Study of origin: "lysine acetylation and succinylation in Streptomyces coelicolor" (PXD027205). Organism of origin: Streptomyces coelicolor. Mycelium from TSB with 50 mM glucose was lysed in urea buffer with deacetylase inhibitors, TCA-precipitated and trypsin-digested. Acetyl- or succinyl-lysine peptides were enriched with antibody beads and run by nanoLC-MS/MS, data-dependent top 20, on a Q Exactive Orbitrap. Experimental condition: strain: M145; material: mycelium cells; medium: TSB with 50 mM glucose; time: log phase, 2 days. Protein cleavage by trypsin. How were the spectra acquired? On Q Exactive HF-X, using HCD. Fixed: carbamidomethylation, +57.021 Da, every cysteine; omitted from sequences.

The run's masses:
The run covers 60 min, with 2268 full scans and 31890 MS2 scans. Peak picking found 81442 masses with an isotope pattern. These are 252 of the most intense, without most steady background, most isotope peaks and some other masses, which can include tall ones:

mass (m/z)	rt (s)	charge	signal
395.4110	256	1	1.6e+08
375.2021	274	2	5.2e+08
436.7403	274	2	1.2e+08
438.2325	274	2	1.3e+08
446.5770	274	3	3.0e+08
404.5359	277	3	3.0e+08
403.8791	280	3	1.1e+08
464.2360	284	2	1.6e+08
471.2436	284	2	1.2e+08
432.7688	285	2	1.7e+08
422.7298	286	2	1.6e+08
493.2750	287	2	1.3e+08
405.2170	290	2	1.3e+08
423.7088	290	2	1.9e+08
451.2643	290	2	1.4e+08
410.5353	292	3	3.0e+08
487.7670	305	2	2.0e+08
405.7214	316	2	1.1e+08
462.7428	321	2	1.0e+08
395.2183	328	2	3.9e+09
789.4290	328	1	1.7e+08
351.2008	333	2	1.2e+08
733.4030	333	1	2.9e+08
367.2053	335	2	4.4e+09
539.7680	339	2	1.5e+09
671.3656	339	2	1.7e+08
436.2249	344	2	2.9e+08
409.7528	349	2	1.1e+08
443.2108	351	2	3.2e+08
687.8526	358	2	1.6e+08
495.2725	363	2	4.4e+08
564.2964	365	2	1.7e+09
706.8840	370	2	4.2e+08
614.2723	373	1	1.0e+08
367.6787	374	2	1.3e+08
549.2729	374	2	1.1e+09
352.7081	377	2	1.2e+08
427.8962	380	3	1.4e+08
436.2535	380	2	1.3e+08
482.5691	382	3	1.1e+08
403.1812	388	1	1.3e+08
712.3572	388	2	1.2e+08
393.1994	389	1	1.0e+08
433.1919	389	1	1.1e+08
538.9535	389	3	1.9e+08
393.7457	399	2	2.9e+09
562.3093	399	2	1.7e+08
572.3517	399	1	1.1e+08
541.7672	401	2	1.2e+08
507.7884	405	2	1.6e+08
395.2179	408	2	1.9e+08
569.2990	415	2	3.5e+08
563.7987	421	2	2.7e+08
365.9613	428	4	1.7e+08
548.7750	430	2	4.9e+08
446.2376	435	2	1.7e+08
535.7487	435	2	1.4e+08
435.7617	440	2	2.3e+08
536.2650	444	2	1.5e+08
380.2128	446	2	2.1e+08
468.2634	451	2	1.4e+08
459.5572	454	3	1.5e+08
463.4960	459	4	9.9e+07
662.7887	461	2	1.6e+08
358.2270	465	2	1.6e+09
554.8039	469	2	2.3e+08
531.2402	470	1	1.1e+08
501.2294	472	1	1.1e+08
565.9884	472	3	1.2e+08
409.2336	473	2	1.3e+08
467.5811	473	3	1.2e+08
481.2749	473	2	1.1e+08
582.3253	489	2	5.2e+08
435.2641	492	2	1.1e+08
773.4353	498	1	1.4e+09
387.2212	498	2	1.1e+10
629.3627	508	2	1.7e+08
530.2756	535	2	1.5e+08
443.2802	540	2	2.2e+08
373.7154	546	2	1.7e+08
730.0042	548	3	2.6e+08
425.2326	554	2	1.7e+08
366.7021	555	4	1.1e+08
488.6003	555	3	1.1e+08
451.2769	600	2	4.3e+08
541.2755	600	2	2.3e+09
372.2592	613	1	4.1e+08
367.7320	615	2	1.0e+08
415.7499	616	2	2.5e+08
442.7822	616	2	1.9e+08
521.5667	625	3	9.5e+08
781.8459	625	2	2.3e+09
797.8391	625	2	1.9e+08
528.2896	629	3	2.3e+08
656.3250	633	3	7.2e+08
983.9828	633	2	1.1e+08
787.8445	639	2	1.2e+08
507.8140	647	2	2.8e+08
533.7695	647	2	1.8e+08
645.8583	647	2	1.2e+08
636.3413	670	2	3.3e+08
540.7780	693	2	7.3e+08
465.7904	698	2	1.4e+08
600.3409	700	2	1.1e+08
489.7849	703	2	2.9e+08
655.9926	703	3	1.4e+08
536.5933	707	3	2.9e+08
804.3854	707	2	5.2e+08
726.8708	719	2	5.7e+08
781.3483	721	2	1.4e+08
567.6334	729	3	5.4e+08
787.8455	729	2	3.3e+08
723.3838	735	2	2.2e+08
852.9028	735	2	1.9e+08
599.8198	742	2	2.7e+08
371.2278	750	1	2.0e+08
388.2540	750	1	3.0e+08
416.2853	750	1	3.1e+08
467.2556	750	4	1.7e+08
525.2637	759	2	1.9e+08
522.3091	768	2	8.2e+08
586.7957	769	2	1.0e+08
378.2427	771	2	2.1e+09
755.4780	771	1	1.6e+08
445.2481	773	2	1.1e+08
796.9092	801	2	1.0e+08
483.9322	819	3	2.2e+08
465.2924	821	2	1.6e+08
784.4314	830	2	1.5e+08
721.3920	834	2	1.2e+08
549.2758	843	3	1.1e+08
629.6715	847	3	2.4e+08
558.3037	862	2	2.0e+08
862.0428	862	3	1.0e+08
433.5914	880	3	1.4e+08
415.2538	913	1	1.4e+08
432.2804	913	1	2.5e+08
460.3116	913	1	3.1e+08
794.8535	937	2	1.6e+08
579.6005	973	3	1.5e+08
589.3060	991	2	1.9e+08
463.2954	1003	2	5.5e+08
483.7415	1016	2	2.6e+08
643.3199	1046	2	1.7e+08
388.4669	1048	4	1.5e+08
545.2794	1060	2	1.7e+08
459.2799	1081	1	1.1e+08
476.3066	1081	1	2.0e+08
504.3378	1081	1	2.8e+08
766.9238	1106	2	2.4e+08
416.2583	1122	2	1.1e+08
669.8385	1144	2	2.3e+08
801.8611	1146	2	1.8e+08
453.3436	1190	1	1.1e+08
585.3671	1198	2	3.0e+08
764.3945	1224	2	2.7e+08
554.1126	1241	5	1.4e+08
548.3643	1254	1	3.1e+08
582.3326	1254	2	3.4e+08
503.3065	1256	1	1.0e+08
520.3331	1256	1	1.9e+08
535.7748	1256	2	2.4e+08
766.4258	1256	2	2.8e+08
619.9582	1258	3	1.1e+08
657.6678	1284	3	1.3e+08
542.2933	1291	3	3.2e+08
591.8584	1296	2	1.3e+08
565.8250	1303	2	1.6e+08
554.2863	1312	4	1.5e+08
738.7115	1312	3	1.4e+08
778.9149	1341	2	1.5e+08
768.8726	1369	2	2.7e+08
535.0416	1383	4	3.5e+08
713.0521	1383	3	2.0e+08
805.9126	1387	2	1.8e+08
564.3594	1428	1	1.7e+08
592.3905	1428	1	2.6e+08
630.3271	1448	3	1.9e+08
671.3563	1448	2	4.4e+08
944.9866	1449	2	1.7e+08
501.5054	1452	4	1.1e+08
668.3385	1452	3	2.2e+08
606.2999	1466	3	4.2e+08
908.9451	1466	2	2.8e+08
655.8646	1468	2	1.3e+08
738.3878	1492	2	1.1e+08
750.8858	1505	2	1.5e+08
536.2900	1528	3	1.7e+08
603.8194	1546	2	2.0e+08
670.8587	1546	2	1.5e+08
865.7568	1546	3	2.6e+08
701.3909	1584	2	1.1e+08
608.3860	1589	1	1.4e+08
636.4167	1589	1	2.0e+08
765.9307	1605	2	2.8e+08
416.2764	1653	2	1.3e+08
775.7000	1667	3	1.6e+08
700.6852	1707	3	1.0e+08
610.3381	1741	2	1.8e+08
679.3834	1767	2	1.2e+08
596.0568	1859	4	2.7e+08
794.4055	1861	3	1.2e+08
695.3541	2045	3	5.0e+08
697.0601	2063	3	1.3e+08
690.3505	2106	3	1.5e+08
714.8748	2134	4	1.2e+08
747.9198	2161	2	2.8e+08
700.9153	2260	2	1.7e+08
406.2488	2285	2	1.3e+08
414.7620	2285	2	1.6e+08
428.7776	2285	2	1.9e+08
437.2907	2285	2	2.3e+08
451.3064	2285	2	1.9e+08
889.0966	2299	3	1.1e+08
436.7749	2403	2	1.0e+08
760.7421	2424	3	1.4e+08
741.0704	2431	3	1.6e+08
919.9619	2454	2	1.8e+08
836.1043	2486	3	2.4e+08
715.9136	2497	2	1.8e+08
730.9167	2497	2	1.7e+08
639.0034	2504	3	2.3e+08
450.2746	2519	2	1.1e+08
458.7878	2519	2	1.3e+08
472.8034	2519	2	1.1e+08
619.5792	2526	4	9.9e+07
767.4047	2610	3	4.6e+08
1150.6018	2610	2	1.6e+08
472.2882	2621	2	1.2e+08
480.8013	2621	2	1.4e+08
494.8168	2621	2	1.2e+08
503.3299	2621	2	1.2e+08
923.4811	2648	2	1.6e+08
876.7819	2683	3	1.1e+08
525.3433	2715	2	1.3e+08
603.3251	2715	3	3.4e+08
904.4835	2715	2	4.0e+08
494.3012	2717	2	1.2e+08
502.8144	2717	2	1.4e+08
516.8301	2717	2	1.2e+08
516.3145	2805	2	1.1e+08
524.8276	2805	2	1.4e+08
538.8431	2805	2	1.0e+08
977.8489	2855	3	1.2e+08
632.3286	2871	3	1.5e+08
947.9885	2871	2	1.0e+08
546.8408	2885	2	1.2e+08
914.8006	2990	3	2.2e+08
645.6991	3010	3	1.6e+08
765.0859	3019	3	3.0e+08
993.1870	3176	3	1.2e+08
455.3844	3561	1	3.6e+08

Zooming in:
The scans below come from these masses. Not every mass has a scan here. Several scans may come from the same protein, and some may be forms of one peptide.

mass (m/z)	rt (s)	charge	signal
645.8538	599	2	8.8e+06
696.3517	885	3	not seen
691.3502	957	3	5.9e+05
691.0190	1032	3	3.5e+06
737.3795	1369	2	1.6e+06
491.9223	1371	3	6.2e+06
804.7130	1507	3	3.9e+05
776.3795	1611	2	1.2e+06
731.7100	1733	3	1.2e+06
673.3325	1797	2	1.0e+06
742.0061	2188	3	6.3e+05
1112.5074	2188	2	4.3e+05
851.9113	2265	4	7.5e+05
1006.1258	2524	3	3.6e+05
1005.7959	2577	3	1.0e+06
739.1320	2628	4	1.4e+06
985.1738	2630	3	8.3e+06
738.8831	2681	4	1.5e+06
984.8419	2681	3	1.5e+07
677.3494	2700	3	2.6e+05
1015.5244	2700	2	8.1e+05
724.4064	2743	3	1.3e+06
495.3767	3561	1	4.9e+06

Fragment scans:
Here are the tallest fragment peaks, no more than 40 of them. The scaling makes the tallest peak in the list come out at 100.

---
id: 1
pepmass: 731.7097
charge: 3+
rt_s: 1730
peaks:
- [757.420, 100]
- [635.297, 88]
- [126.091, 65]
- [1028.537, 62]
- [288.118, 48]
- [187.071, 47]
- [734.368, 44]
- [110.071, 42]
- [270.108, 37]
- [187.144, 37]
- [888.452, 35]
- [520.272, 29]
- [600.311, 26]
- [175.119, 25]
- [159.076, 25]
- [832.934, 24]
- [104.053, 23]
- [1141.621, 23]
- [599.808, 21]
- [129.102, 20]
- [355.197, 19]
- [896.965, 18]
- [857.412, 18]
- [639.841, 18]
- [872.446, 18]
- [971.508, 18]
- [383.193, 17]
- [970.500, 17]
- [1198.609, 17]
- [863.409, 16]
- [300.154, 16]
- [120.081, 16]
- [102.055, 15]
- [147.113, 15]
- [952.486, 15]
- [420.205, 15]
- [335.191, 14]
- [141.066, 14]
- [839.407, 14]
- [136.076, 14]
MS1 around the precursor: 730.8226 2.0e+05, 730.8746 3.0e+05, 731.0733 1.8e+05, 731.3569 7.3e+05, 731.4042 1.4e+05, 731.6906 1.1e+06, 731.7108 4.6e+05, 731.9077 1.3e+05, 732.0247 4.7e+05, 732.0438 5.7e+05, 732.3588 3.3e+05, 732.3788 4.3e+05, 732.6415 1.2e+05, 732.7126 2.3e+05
Peaks accounted for:
y1 +R 175.119
y6 757.420
y7 +D 872.446
y8 +V 971.508
y9 +G 1028.537
y10 +I 1141.621
y11++ +H 639.841
y15++ 832.934
y16++ +Q 896.965
b2 +GE 187.071
b3 +T 288.118
y16-NH3++ 888.452
b3-H2O 270.108
b4-H2O 383.193
a2 159.076
int(VAE) 300.154
int(PK[+42.0106]S) 355.197
imm. E 102.055
imm. H 110.071
imm. K(ac)-NH3 126.091
Leading candidate: GETIQSVAEHIGVDPK[+42.0106]SVER (confidence 99%)

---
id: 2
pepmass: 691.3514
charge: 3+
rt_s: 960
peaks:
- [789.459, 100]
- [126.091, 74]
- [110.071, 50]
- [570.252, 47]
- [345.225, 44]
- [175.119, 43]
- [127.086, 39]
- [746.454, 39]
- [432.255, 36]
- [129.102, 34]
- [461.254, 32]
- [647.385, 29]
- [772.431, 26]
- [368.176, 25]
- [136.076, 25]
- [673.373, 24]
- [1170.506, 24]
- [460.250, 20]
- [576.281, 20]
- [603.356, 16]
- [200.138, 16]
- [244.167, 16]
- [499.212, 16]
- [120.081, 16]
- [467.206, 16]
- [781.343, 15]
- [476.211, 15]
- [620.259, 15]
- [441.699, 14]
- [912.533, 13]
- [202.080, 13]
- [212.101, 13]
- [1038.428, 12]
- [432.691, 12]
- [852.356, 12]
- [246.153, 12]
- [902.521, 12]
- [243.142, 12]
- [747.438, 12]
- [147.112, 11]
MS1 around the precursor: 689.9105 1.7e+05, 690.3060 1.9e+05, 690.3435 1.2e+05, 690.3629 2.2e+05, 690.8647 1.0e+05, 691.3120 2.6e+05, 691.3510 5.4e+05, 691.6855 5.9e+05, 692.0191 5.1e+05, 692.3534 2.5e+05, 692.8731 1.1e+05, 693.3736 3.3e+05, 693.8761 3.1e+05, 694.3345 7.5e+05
Peaks accounted for:
y1 +R 175.119
y2 +A 246.153
y3 +V 345.225
y4 +S 432.255
b3 +MVH 368.176
b4 +M 499.212
b5 +A 570.252
b7 +PN 781.343
b8++ +T 441.699
b11 +SSN 1170.506
b8-H2O++ 432.691
b9-H2O++ 476.211
imm. H 110.071
imm. K(ac)-NH3 126.091
Leading candidate: MVHMAPNTSSNIVSK[+42.0106]SVAR via the M+1 peak (confidence 98%)

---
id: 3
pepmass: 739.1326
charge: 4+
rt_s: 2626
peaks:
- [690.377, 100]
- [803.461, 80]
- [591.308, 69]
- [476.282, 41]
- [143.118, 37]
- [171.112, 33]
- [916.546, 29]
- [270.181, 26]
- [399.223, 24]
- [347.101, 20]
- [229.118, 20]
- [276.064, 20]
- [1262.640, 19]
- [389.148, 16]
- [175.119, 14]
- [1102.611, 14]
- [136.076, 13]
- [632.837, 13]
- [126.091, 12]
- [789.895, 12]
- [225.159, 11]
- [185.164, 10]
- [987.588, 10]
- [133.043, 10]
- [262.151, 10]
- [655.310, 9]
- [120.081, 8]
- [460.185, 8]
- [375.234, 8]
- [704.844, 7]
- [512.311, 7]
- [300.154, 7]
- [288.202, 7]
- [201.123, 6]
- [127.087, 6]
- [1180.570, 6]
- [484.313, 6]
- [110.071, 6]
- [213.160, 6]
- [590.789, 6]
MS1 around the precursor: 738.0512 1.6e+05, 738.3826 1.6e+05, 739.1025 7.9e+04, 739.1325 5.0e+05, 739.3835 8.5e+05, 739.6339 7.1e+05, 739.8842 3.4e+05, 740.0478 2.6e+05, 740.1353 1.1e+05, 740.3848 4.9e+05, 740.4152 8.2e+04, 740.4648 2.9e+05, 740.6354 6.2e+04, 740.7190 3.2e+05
Peaks accounted for:
y1 +R 175.119
y2 +S 262.151
y3 +I 375.234
y4 +T 476.282
y5 +D 591.308
y6 +V 690.377
y7 +L 803.461
y8 +L 916.546
y9 +A 987.588
y10 +D 1102.611
y11 +C 1262.640
b2 +GL 171.112
b3 +V 270.181
b4 +E 399.223
b5 +I 512.311
b16++ 789.895
a2 143.118
a5 484.313
int(LV-CO) 185.164
int(IS) 201.123
int(LV) 213.160
int(VE) 229.118
int(CD) 276.064
int(EIG) 300.154
int(CDA) 347.101
int(LCD) 389.148
int(LCDA) 460.185
imm. H 110.071
imm. C(cam) 133.043
Leading candidate: GLVEIGEGAHGSK[+43.0058]SNVLCDALLVDTISR (confidence 85%)

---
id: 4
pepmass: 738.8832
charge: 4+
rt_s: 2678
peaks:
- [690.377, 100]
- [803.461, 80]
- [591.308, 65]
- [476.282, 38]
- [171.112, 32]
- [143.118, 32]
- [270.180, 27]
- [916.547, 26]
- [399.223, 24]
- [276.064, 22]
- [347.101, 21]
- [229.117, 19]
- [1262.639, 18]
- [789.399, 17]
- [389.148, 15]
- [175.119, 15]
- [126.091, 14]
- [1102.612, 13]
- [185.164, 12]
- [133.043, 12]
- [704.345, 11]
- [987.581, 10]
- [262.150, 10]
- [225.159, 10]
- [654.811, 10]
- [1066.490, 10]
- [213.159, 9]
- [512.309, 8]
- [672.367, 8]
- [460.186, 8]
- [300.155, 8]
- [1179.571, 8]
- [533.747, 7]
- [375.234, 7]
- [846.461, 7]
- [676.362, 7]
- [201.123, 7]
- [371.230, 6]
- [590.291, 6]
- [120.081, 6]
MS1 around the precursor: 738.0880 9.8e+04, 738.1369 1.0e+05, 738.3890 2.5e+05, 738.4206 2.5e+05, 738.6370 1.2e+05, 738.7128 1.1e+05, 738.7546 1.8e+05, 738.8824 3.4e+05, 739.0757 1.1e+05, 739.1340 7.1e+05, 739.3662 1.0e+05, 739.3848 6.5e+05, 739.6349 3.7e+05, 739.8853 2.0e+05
Against scan 3, the neutral mass is about 1.00 Da lighter. The peaks in common include scan 3's y4, y5, y6, y7, y8, y9, y10 and y11. Moved by the same mass, divided by the ion's charge: scan 3's b16++ to 789.399.
Peaks accounted for:
y1 +R 175.119
y2 +S 262.150
y3 +I 375.234
y4 +T 476.282
y5 +D 591.308
y6 +V 690.377
y7 +L 803.461
y8 +L 916.547
y9 +A 987.581
y10 +D 1102.612
y11 +C 1262.639
b2 +GL 171.112
b3 +V 270.180
b4 +E 399.223
b5 +I 512.309
b16++ 789.399
y6-H2O 672.367
a2 143.118
a4 371.230
int(LV-CO) 185.164
int(IS) 201.123
int(LV) 213.159
int(VE) 229.117
int(CD) 276.064
int(EIG) 300.155
int(CDA) 347.101
int(LCD) 389.148
int(LCDA) 460.186
imm. K(ac)-NH3 126.091
imm. C(cam) 133.043
Leading candidate: GLVEIGEGAHGSK[+42.0106]SNVLCDALLVDTISR (confidence 99%)

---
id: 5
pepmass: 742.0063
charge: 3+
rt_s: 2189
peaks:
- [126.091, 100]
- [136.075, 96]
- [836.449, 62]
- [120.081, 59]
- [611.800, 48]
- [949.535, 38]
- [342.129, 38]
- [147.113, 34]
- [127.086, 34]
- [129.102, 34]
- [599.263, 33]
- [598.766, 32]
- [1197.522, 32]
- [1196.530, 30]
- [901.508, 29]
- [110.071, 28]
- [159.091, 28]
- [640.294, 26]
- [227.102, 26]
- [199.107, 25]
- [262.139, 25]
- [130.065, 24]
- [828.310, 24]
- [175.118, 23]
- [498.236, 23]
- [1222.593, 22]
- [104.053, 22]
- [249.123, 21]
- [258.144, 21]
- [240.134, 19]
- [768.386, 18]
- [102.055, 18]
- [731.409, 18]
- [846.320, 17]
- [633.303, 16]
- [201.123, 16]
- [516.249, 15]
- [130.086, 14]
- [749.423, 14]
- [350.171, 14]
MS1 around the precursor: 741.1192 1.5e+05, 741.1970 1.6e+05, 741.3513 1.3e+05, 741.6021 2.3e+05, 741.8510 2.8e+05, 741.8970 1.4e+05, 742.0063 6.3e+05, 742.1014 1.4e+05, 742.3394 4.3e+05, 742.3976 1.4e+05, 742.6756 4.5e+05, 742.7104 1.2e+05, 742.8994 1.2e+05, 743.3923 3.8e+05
Peaks accounted for: nothing assigned
Leading candidate: not identified

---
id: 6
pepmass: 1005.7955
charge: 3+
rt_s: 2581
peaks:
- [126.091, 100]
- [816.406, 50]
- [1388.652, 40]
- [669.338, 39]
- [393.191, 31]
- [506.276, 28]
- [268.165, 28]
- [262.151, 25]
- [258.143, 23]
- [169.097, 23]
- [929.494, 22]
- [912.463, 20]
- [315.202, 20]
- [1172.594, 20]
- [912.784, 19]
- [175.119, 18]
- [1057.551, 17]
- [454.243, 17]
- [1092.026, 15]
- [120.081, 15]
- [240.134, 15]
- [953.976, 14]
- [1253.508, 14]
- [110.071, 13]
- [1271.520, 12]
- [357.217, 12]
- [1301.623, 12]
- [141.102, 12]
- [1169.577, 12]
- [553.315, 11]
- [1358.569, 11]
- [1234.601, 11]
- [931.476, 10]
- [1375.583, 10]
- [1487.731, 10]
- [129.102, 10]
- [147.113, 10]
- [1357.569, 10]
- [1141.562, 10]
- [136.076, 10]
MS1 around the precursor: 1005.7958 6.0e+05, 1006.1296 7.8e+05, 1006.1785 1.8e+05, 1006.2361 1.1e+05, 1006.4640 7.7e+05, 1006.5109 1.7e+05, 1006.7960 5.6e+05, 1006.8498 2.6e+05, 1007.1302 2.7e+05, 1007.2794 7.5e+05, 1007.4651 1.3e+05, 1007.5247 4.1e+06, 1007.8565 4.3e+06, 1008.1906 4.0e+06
Peaks accounted for:
y1 +R 175.119
y2 +S 262.151
y3 +M 393.191
y4 +L 506.276
y5 +Y 669.338
y6 +F 816.406
y7 +L 929.494
y8 +Q 1057.551
y10 +ED 1301.623
y11 +S 1388.652
y12 +V 1487.731
y19++ 1141.562
b12 1271.520
y7-NH3 912.463
b12-H2O 1253.508
int(SK[+42.0106]-H2O) 240.134
int(SK[+42.0106]) 258.143
imm. H 110.071
imm. F 120.081
imm. K(ac)-NH3 126.091
imm. Y 136.076
Leading candidate: EDDVSMGHEATVSK[+42.0106]VSEDQLFYLMSR (confidence 99%)

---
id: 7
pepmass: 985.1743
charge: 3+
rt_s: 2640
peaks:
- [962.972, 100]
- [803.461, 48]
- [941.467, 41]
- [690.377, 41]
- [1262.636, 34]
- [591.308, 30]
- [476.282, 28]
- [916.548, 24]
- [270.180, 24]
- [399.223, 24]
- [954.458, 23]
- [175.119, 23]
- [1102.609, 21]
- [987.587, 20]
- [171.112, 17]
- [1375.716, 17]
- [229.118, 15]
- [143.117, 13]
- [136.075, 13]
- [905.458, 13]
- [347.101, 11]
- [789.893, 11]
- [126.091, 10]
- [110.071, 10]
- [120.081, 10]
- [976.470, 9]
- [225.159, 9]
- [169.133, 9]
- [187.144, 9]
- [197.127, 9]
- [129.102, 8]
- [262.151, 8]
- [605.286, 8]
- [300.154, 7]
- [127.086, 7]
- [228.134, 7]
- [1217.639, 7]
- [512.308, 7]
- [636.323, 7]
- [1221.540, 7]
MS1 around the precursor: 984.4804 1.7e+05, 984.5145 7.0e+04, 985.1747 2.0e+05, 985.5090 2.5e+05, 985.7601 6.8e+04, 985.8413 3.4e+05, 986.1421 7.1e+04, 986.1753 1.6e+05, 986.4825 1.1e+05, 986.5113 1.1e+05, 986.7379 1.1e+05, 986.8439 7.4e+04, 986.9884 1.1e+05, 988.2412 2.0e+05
The same neutral mass as scan 3, in a different charge state and at about the same time. Recurring here: scan 3's y4, y5, y6, y7, y8, y9, y10 and y11.
Peaks accounted for:
y1 +R 175.119
y2 +S 262.151
y4 +TI 476.282
y5 +D 591.308
y6 +V 690.377
y7 +L 803.461
y8 +L 916.548
y9 +A 987.587
y10 +D 1102.609
y11 +C 1262.636
y12 +L 1375.716
b2 +GL 171.112
b3 +V 270.180
b4 +E 399.223
b5 +I 512.308
b16++ 789.893
a2 143.117
int(VE) 229.118
int(EIG) 300.154
int(CDA) 347.101
imm. H 110.071
Leading candidate: GLVEIGEGAHGSK[+43.0058]SNVLCDALLVDTISR (confidence 85%)

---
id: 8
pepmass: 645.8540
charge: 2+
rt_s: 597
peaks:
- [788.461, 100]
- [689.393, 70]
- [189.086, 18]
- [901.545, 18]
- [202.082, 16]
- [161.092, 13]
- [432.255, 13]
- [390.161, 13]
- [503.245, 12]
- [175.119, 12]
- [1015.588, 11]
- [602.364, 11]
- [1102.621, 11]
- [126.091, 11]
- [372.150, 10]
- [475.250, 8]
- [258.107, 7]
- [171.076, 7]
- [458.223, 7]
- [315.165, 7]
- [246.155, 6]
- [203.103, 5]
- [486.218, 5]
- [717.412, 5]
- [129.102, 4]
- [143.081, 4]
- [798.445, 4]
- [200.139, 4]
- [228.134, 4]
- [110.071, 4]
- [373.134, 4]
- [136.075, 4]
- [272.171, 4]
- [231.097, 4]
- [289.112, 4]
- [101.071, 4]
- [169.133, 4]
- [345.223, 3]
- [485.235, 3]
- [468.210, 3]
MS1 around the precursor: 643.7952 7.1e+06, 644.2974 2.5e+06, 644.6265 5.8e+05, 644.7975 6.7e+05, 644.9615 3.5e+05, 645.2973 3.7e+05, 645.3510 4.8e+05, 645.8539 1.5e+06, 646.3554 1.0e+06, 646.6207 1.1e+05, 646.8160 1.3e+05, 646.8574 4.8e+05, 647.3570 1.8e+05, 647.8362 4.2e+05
Peaks accounted for:
y1 +R 175.119
y2 +A 246.155
y3 +V 345.223
y4 +S 432.255
y5 +K[+42.0106] 602.364
y6 +S 689.393
y7 +V 788.461
y8 +I 901.545
y9 +N 1015.588
y10 +S 1102.621
b2 +TS 189.086
b4 +SN 390.161
b5 +I 503.245
b2-H2O 171.076
b3-H2O 258.107
b4-H2O 372.150
b4-NH3 373.134
b5-H2O 485.235
b5-NH3 486.218
a2 161.092
a5 475.250
int(NI-CO) 200.139
int(SN) 202.082
int(NI) 228.134
int(SSN) 289.112
int(SNI) 315.165
imm. K(ac)-NH3 126.091
Leading candidate: TSSNIVSK[+42.0106]SVAR (confidence 99%)

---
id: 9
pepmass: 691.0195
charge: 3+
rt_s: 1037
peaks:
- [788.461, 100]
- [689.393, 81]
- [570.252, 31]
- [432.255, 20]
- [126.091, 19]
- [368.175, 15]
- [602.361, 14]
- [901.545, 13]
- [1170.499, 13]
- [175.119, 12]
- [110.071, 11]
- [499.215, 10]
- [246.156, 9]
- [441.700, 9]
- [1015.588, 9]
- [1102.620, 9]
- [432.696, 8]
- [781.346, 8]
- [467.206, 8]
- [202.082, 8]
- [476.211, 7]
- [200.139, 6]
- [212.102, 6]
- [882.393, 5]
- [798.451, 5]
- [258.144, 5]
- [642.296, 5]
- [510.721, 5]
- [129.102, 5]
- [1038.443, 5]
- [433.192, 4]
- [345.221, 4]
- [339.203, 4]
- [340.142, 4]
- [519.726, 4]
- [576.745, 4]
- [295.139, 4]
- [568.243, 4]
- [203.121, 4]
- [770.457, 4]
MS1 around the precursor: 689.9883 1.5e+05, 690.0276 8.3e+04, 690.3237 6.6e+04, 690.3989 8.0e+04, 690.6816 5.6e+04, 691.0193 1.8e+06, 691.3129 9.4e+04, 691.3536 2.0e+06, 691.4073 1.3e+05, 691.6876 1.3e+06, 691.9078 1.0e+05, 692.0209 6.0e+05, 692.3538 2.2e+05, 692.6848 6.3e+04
Relative to scan 8, this peptide measures about 780.34 Da heavier. The peaks in common include that scan's y3, y4, y5, y6, y7, y8, y9 and y10. Shifted by that mass: scan 8's b4 to 1170.499 (b11 here).
Peaks accounted for:
y1 +R 175.119
y2 +A 246.156
y3 +V 345.221
y4 +S 432.255
y5 +K[+42.0106] 602.361
y6 +S 689.393
y7 +V 788.461
y8 +I 901.545
y9 +N 1015.588
y10 +S 1102.620
b3 +MVH 368.175
b4 +M 499.215
b5 +A 570.252
b7 +PN 781.346
b8 +T 882.393
b8++ 441.700
b11 +SSN 1170.499
b12++ +I 642.296
y7-H2O 770.457
b8-H2O++ 432.696
b8-NH3++ 433.192
b9-H2O++ 476.211
b10-H2O 1038.443
b10-H2O++ 519.726
b11-H2O++ 576.745
a2 203.121
int(SN) 202.082
int(PN) 212.102
int(SK[+42.0106]) 258.144
int(HMA) 340.142
imm. H 110.071
imm. K(ac)-NH3 126.091
Leading candidate: MVHMAPNTSSNIVSK[+42.0106]SVAR (confidence 99%)

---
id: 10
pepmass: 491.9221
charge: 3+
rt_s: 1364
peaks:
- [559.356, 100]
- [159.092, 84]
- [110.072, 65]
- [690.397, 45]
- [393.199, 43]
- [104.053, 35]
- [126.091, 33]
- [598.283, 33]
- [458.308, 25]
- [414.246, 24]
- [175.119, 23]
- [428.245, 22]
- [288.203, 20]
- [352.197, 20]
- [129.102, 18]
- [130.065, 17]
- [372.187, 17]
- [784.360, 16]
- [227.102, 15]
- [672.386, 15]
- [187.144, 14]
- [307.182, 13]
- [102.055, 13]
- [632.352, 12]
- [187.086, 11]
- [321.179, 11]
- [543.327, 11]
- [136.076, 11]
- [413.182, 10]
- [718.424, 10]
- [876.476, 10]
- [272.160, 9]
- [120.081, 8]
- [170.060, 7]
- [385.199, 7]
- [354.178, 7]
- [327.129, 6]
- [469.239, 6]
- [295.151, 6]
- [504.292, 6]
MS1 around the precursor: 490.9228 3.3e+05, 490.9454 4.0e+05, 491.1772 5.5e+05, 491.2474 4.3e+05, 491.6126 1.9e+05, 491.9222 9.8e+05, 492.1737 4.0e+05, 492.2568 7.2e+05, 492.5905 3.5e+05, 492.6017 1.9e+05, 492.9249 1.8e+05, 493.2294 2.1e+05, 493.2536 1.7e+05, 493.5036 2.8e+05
Peaks accounted for:
y1 +R 175.119
y2 +L 288.203
y3 +K[+42.0106] 458.308
y4 +T 559.356
y5 +M 690.397
y6 +W 876.476
b3 +KNE 372.187
b4 +P 469.239
b5 +E 598.283
b6 +W 784.360
y5-H2O 672.386
b3-H2O 354.178
int(EP) 227.102
int(TK[+42.0106]) 272.160
int(PEW) 413.182
imm. E 102.055
imm. M 104.053
imm. K(ac)-NH3 126.091
imm. W 159.092
Leading candidate: KNEPEWMTK[+42.0106]LR (confidence 99%)

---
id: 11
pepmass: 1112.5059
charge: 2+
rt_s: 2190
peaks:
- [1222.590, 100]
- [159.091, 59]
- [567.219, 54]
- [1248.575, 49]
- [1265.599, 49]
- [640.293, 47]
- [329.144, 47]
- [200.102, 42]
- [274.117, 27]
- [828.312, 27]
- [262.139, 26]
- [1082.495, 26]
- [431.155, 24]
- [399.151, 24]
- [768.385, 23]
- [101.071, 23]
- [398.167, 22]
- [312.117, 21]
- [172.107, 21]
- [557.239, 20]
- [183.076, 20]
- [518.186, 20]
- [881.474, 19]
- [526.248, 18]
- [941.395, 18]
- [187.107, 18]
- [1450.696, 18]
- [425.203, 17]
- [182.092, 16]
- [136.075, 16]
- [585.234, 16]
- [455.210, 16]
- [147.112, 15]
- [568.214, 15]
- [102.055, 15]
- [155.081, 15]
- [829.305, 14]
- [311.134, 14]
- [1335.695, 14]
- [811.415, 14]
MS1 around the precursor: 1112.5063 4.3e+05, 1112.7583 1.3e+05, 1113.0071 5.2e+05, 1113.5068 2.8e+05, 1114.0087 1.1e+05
Peaks accounted for: nothing assigned
Leading candidate: none found

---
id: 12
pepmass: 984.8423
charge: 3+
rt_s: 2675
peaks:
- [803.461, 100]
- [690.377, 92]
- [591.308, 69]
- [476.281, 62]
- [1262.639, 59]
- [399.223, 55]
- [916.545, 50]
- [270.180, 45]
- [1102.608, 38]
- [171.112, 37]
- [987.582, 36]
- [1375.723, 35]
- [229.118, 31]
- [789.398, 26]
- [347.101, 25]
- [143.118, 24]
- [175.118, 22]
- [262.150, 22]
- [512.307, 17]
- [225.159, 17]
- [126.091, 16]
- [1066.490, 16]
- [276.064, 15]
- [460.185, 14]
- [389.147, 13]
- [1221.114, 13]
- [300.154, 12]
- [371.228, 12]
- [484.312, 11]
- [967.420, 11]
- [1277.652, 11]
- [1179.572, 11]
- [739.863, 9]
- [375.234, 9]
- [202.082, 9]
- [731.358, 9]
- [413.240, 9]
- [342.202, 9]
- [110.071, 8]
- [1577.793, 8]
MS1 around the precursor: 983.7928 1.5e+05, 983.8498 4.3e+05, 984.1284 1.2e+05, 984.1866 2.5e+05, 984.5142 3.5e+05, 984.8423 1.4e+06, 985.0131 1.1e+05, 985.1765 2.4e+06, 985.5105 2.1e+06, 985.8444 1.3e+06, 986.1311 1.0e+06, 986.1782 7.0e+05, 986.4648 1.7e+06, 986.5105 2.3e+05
The same neutral mass as scan 4, at another charge and at about the same time. Recurring here: scan 4's y4, y5, y6, y7, y8, y9, y10 and y11.
Peaks accounted for:
y1 +R 175.118
y2 +S 262.150
y3 +I 375.234
y4 +T 476.281
y5 +D 591.308
y6 +V 690.377
y7 +L 803.461
y8 +L 916.545
y9 +A 987.582
y10 +D 1102.608
y11 +C 1262.639
y12 +L 1375.723
y23++ 1221.114
b2 +GL 171.112
b3 +V 270.180
b4 +E 399.223
b5 +I 512.307
b13 1277.652
b15++ +SN 739.863
b16 +V 1577.793
b16++ 789.398
a2 143.118
a4 371.228
a5 484.312
int(SN) 202.082
int(VE) 229.118
int(CD) 276.064
int(EIG) 300.154
int(LVE) 342.202
int(CDA) 347.101
int(LCD) 389.147
int(DALL) 413.240
int(LCDA) 460.185
imm. H 110.071
imm. K(ac)-NH3 126.091
Leading candidate: GLVEIGEGAHGSK[+42.0106]SNVLCDALLVDTISR (confidence 99%)

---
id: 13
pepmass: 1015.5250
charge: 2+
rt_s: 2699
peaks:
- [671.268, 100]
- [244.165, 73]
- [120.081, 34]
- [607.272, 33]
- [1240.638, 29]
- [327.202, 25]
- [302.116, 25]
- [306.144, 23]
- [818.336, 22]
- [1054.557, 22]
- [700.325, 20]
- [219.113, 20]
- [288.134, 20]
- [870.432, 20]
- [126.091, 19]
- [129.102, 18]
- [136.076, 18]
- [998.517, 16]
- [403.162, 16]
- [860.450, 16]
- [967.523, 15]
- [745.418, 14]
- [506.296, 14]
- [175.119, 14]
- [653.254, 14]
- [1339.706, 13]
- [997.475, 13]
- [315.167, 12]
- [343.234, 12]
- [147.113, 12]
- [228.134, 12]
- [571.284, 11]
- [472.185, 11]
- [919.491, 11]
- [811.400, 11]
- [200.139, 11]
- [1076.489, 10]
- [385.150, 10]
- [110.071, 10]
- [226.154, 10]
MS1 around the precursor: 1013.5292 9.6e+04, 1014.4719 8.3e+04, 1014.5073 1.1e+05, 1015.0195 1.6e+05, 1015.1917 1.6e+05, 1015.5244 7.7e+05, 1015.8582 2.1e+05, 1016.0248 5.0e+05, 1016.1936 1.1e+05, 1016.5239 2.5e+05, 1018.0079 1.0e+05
Peaks accounted for:
y1 +K 147.113
y2 +P 244.165
y3 +V 343.234
y4 +Y 506.296
y9 967.523
y10 +S 1054.557
y11 +W 1240.638
y12 +V 1339.706
b2 +FA 219.113
b3 +S 306.144
y1-H2O 129.102
y2-H2O 226.154
b3-H2O 288.134
int(SLN) 315.167
imm. F 120.081
imm. Y 136.076
Leading candidate: FASLNSAVWSGGSFIYVPK (confidence 99%)

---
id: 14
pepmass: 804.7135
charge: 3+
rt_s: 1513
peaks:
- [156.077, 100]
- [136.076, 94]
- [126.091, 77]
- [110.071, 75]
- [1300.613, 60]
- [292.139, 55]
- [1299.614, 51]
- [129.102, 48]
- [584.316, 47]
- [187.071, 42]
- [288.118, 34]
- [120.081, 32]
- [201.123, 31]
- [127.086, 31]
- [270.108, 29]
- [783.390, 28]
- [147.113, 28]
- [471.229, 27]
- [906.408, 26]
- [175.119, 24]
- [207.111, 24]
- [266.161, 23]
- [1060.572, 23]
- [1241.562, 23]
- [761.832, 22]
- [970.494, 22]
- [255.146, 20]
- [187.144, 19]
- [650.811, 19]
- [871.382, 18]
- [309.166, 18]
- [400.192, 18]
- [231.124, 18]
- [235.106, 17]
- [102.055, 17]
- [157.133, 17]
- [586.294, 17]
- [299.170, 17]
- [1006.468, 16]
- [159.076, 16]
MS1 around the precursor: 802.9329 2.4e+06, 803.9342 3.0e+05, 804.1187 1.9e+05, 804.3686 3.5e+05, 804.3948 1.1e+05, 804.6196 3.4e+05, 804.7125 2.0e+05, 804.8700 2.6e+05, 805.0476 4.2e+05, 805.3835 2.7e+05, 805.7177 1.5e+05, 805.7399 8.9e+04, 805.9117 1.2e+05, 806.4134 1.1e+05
Peaks accounted for:
y1 +H 156.077
y2 +V 255.146
y14++ 761.832
y17++ +AFA 906.408
y19++ +SI 1006.468
b2 +GE 187.071
b3 +T 288.118
b3-H2O 270.108
a2 159.076
imm. E 102.055
imm. H 110.071
imm. F 120.081
imm. K(ac)-NH3 126.091
Leading candidate: GETLSIAFAGEGQHQDAGSK[+42.0106]MVH (confidence 90%)

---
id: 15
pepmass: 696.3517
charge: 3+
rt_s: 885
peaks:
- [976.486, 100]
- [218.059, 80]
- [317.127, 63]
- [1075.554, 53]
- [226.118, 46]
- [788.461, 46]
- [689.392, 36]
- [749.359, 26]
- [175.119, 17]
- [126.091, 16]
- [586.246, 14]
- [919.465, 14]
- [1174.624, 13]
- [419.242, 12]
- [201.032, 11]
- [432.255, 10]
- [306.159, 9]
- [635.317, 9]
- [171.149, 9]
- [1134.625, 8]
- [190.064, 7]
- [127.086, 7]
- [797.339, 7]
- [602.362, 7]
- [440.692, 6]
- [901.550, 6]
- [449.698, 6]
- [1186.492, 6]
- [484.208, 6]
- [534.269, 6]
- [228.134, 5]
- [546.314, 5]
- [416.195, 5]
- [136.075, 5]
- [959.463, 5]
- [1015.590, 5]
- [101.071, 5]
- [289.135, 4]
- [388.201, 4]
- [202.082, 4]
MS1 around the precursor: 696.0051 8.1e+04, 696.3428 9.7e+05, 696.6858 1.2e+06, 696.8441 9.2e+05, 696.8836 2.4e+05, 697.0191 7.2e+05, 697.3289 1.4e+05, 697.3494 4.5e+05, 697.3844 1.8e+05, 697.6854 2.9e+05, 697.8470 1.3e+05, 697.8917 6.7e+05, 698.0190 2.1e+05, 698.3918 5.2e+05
Compared with scan 9, this peptide measures about 16.00 Da heavier. The peaks in common include that scan's y1, y4, y5, y6, y7, y8 and y9. Moved by the same mass, divided by the ion's charge: scan 9's b5 to 586.246, b7 to 797.339, b8++ to 449.698, b11 to 1186.492.
Peaks accounted for:
y1 +R 175.119
y4 +SVA 432.255
y5 +K[+42.0106] 602.362
y6 +S 689.392
y7 +V 788.461
y8 +I 901.550
y9 +N 1015.590
b5 586.246
b7 +PN 797.339
b8++ +T 449.698
b11 +SSN 1186.492
b8-H2O++ 440.692
b9-H2O++ 484.208
imm. K(ac)-NH3 126.091
Leading candidate: MVHM[+15.9949]APNTSSNIVSK[+42.0106]SVAR (confidence 65%); else M[+15.9949]VHMAPNTSSNIVSK[+42.0106]SVAR (confidence 35%)
The peaks do not settle the modification site.

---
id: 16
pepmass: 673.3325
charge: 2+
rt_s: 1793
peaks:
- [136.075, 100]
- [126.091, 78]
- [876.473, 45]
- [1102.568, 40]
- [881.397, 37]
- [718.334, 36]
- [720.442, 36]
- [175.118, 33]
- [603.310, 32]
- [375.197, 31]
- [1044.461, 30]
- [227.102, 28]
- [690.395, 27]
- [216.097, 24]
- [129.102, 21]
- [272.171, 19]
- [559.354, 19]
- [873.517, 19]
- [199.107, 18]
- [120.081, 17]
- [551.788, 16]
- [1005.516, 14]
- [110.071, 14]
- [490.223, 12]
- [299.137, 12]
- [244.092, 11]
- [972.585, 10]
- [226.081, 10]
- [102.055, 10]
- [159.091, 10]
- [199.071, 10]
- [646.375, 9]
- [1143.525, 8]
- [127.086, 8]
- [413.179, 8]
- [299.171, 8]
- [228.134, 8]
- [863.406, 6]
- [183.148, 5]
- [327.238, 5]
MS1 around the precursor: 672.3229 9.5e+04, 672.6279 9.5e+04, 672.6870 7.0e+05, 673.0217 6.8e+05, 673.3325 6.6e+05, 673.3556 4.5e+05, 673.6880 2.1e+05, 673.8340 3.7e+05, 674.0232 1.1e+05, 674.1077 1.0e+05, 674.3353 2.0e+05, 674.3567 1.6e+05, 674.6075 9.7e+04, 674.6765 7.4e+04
Relative to scan 10, the neutral mass is about 128.09 Da lighter. Recurring here: that scan's y1, y4, y5 and y6. Moved by the same mass: that scan's b3 to 244.092 (b2 here).
Peaks accounted for:
y1 +R 175.118
y4 +TK[+42.0106]L 559.354
y5 +M 690.395
y6 +W 876.473
y7 +E 1005.516
y8 +P 1102.568
y8++ 551.788
b2 +NE 244.092
b2-H2O 226.081
a2 216.097
int(PEW) 413.179
imm. E 102.055
imm. K(ac)-NH3 126.091
imm. W 159.091
Leading candidate: NEPEWMTK[+42.0106]LR (confidence 99%)

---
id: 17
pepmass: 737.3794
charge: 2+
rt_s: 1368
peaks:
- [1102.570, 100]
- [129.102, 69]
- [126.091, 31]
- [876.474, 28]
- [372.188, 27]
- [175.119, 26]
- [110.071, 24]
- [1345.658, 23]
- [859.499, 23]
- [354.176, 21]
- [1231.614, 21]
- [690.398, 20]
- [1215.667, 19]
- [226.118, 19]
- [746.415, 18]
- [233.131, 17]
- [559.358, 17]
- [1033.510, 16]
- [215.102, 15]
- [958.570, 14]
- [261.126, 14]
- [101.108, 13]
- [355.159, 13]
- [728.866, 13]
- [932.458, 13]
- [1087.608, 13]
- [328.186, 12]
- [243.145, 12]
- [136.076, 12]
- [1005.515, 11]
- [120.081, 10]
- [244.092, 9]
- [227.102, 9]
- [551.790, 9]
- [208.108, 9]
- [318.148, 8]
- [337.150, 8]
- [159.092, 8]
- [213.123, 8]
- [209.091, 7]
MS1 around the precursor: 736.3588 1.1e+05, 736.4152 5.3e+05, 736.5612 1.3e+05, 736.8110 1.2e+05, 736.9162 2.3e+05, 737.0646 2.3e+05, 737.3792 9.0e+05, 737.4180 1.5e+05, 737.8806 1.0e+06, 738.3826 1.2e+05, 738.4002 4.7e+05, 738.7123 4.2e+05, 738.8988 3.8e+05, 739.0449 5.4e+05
Same neutral mass as scan 10, in a different charge state and at about the same time. Recurring here: that scan's b3, y1, y4, y5 and y6.
Peaks accounted for:
y1 +R 175.119
y4 +TK[+42.0106]L 559.358
y5 +M 690.398
y6 +W 876.474
y7 +E 1005.515
y8 +P 1102.570
y8++ 551.790
y9 +E 1231.614
y10 +N 1345.658
b2 +KN 243.145
b3 +E 372.188
b2-NH3 226.118
b3-H2O 354.176
b3-NH3 355.159
a1 101.108
p-NH3++ 728.866
int(EP-H2O) 209.091
int(EP) 227.102
int(NE) 244.092
imm. K(ac)-NH3 126.091
imm. W 159.092
Leading candidate: KNEPEWMTK[+42.0106]LR (confidence 99%)

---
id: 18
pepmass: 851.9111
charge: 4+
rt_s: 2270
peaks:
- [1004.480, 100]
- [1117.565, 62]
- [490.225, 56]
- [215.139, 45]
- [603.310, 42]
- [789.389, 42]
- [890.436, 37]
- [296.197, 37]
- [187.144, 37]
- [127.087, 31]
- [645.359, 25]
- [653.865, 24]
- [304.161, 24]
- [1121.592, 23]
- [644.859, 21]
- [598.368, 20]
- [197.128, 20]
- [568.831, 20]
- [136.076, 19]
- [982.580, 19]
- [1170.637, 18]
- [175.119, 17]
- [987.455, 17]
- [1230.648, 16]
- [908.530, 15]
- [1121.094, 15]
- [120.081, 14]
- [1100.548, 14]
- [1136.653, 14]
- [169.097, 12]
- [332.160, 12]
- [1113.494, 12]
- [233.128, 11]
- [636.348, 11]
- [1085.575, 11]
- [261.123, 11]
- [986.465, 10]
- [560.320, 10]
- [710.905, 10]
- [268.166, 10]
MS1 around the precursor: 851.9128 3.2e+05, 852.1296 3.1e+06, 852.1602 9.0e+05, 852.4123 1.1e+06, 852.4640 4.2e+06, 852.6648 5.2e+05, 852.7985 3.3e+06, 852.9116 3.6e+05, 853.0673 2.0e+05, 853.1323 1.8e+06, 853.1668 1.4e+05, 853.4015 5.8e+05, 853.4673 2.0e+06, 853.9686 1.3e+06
Peaks accounted for:
y11 1113.494
b2 +YP 261.123
b3 +A 332.160
a2 233.128
a3 304.161
imm. F 120.081
imm. Y 136.076
Leading candidate: YPAVYLMGEHAK[+42.0106]GETLSIAFAGEGQHQDAGSK (confidence 55%)

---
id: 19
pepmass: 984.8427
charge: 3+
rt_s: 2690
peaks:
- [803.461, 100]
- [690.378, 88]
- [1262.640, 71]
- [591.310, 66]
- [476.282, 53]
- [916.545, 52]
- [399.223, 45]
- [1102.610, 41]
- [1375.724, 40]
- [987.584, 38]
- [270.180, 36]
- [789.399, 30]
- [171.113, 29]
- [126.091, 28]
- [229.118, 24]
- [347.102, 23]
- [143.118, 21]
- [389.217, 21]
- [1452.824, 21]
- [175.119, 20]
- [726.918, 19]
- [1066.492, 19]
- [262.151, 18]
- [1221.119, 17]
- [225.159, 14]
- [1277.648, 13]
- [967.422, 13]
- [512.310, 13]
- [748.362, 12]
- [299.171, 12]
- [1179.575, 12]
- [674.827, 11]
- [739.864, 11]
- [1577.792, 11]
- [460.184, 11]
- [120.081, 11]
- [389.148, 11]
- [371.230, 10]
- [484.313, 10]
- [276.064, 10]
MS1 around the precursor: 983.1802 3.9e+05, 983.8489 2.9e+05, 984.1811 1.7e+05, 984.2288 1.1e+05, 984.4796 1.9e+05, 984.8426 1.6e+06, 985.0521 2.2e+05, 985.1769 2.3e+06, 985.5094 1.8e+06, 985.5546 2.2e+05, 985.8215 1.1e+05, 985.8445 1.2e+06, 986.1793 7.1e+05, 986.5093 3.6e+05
The same precursor as scan 12 and at about the same time. Recurring here: that scan's y5, y6, y7, y8, y9, y10, y11 and y12.
Peaks accounted for:
y1 +R 175.119
y2 +S 262.151
y4 +TI 476.282
y5 +D 591.310
y6 +V 690.378
y7 +L 803.461
y8 +L 916.545
y9 +A 987.584
y10 +D 1102.610
y11 +C 1262.640
y12 +L 1375.724
b2 +GL 171.113
b3 +V 270.180
b4 +E 399.223
b5 +I 512.310
b13 1277.648
b15++ +SN 739.864
b16 +V 1577.792
b16++ 789.399
a2 143.118
a4 371.230
a5 484.313
int(VE) 229.118
int(CD) 276.064
int(CDA) 347.102
int(LCD) 389.148
int(LCDA) 460.184
imm. K(ac)-NH3 126.091
Leading candidate: GLVEIGEGAHGSK[+42.0106]SNVLCDALLVDTISR (confidence 99%)

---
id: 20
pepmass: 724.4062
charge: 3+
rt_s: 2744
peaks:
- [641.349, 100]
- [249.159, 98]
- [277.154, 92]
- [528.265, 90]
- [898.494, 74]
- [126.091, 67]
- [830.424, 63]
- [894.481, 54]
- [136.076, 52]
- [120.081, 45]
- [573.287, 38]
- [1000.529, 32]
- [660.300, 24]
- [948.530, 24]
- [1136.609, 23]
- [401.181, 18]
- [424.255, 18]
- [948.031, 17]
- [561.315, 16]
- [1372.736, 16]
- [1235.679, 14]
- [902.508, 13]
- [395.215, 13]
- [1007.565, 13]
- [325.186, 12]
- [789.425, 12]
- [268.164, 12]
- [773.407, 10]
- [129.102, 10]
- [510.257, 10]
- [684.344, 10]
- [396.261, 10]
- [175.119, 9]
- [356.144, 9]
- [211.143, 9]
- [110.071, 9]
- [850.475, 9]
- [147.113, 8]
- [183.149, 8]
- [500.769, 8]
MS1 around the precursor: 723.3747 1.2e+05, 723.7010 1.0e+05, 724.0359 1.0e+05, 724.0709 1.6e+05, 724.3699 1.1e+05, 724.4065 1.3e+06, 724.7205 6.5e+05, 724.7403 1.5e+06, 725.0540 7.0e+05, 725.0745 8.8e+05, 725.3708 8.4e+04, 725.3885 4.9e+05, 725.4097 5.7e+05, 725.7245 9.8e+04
Peaks accounted for:
y1 +R 175.119
y5 684.344
y7 +PL 894.481
y8 +I 1007.565
y9 +E 1136.609
y10 +V 1235.679
y11 +H 1372.736
y15++ 898.494
y16++ +V 948.031
b2 +IY 277.154
a2 249.159
int(IP-CO) 183.149
int(IP) 211.143
int(PK[+42.0106]) 268.164
int(PK[+42.0106]G) 325.186
int(VPK[+42.0106]G) 424.255
int(PK[+42.0106]GVH) 561.315
imm. H 110.071
imm. F 120.081
imm. K(ac)-NH3 126.091
imm. Y 136.076
y16++ 13C 948.530
Leading candidate: IYVPK[+42.0106]GVHVEIPLQAYFR (confidence 99%)

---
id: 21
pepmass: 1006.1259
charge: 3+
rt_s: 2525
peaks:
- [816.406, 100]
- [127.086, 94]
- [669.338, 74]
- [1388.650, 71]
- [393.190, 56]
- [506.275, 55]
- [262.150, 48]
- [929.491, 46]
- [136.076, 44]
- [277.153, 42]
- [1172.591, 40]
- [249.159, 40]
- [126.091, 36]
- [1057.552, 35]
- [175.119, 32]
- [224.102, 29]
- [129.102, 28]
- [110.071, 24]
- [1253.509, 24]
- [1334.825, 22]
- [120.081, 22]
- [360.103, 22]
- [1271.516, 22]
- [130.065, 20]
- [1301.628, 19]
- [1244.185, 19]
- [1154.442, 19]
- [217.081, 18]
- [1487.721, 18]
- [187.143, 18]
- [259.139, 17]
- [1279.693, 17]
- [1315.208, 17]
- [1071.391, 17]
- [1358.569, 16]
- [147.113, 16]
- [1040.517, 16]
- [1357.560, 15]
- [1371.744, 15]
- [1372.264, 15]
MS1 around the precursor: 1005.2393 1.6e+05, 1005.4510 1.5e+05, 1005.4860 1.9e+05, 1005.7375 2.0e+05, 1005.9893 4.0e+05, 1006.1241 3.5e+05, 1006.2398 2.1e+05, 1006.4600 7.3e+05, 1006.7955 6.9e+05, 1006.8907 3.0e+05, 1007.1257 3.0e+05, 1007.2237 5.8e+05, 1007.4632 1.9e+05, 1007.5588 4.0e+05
Peaks accounted for:
y1 +R 175.119
y2 +S 262.150
y3 +M 393.190
y4 +L 506.275
y5 +Y 669.338
y6 +F 816.406
y7 +L 929.491
y8 +Q 1057.552
y10 +ED 1301.628
y11 +S 1388.650
y12 +V 1487.721
b3 +EDD 360.103
b10 1071.391
b12 +TV 1271.516
b13 +S 1358.569
y8-NH3 1040.517
b11-H2O 1154.442
b12-H2O 1253.509
a2 217.081
int(YL-CO) 249.159
int(YL) 277.153
imm. H 110.071
imm. F 120.081
imm. K(ac)-NH3 126.091
imm. Y 136.076
Leading candidate: EDDVSMGHEATVSK[+42.0106]VSEDQLFYLMSR via the M+1 peak (confidence 99%)

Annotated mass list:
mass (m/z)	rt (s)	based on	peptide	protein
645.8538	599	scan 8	TSSNIVSK[+42.0106]SVAR	Fe-S cluster assembly protein SufB (Q9XAD1)
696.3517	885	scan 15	MVHM[+15.9949]APNTSSNIVSK[+42.0106]SVAR (site uncertain)	Fe-S cluster assembly protein SufB (Q9XAD1)
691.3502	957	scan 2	MVHMAPNTSSNIVSK[+42.0106]SVAR via the M+1 peak	Fe-S cluster assembly protein SufB (Q9XAD1)
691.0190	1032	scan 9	MVHMAPNTSSNIVSK[+42.0106]SVAR	Fe-S cluster assembly protein SufB (Q9XAD1)
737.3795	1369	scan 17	KNEPEWMTK[+42.0106]LR	Fe-S cluster assembly protein SufB (Q9XAD1)
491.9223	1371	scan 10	KNEPEWMTK[+42.0106]LR	Fe-S cluster assembly protein SufB (Q9XAD1)
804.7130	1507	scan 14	GETLSIAFAGEGQHQDAGSK[+42.0106]MVH	Fe-S cluster assembly protein SufB (Q9XAD1)
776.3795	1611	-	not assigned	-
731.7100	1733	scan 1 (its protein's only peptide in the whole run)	GETIQSVAEHIGVDPK[+42.0106]SVER	XRE family transcriptional regulator (Q9ADD0) (rests on one peptide)
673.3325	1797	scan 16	NEPEWMTK[+42.0106]LR	Fe-S cluster assembly protein SufB (Q9XAD1)
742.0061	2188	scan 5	not assigned	-
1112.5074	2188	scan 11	not assigned	-
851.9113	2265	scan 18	YPAVYLMGEHAK[+42.0106]GETLSIAFAGEGQHQDAGSK (uncertain)	Fe-S cluster assembly protein SufB (Q9XAD1), if the peptide is right
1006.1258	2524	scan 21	EDDVSMGHEATVSK[+42.0106]VSEDQLFYLMSR via the M+1 peak	Fe-S cluster assembly protein SufB (Q9XAD1)
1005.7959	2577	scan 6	EDDVSMGHEATVSK[+42.0106]VSEDQLFYLMSR	Fe-S cluster assembly protein SufB (Q9XAD1)
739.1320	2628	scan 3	GLVEIGEGAHGSK[+43.0058]SNVLCDALLVDTISR	Fe-S cluster assembly protein SufB (Q9XAD1)
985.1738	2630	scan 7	GLVEIGEGAHGSK[+43.0058]SNVLCDALLVDTISR	Fe-S cluster assembly protein SufB (Q9XAD1)
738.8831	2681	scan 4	GLVEIGEGAHGSK[+42.0106]SNVLCDALLVDTISR	Fe-S cluster assembly protein SufB (Q9XAD1)
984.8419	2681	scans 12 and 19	GLVEIGEGAHGSK[+42.0106]SNVLCDALLVDTISR	Fe-S cluster assembly protein SufB (Q9XAD1)
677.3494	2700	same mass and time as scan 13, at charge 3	FASLNSAVWSGGSFIYVPK	Fe-S cluster assembly protein SufB (Q9XAD1)
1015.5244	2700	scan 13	FASLNSAVWSGGSFIYVPK	Fe-S cluster assembly protein SufB (Q9XAD1)
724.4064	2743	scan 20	IYVPK[+42.0106]GVHVEIPLQAYFR	Fe-S cluster assembly protein SufB (Q9XAD1)
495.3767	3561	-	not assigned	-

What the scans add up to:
- Scans 2, 3, 4, 6, 7, 8, 9, 10, 12, 13, 14, 15, 16, 17, 19, 20 and 21: 9 peptides of Fe-S cluster assembly protein SufB (SCO1925, Q9XAD1). These scans cover residues 48-58, 180-211, 319-357, 366-393 and 404-429 of its 473 residues. Scan 18 may belong here too.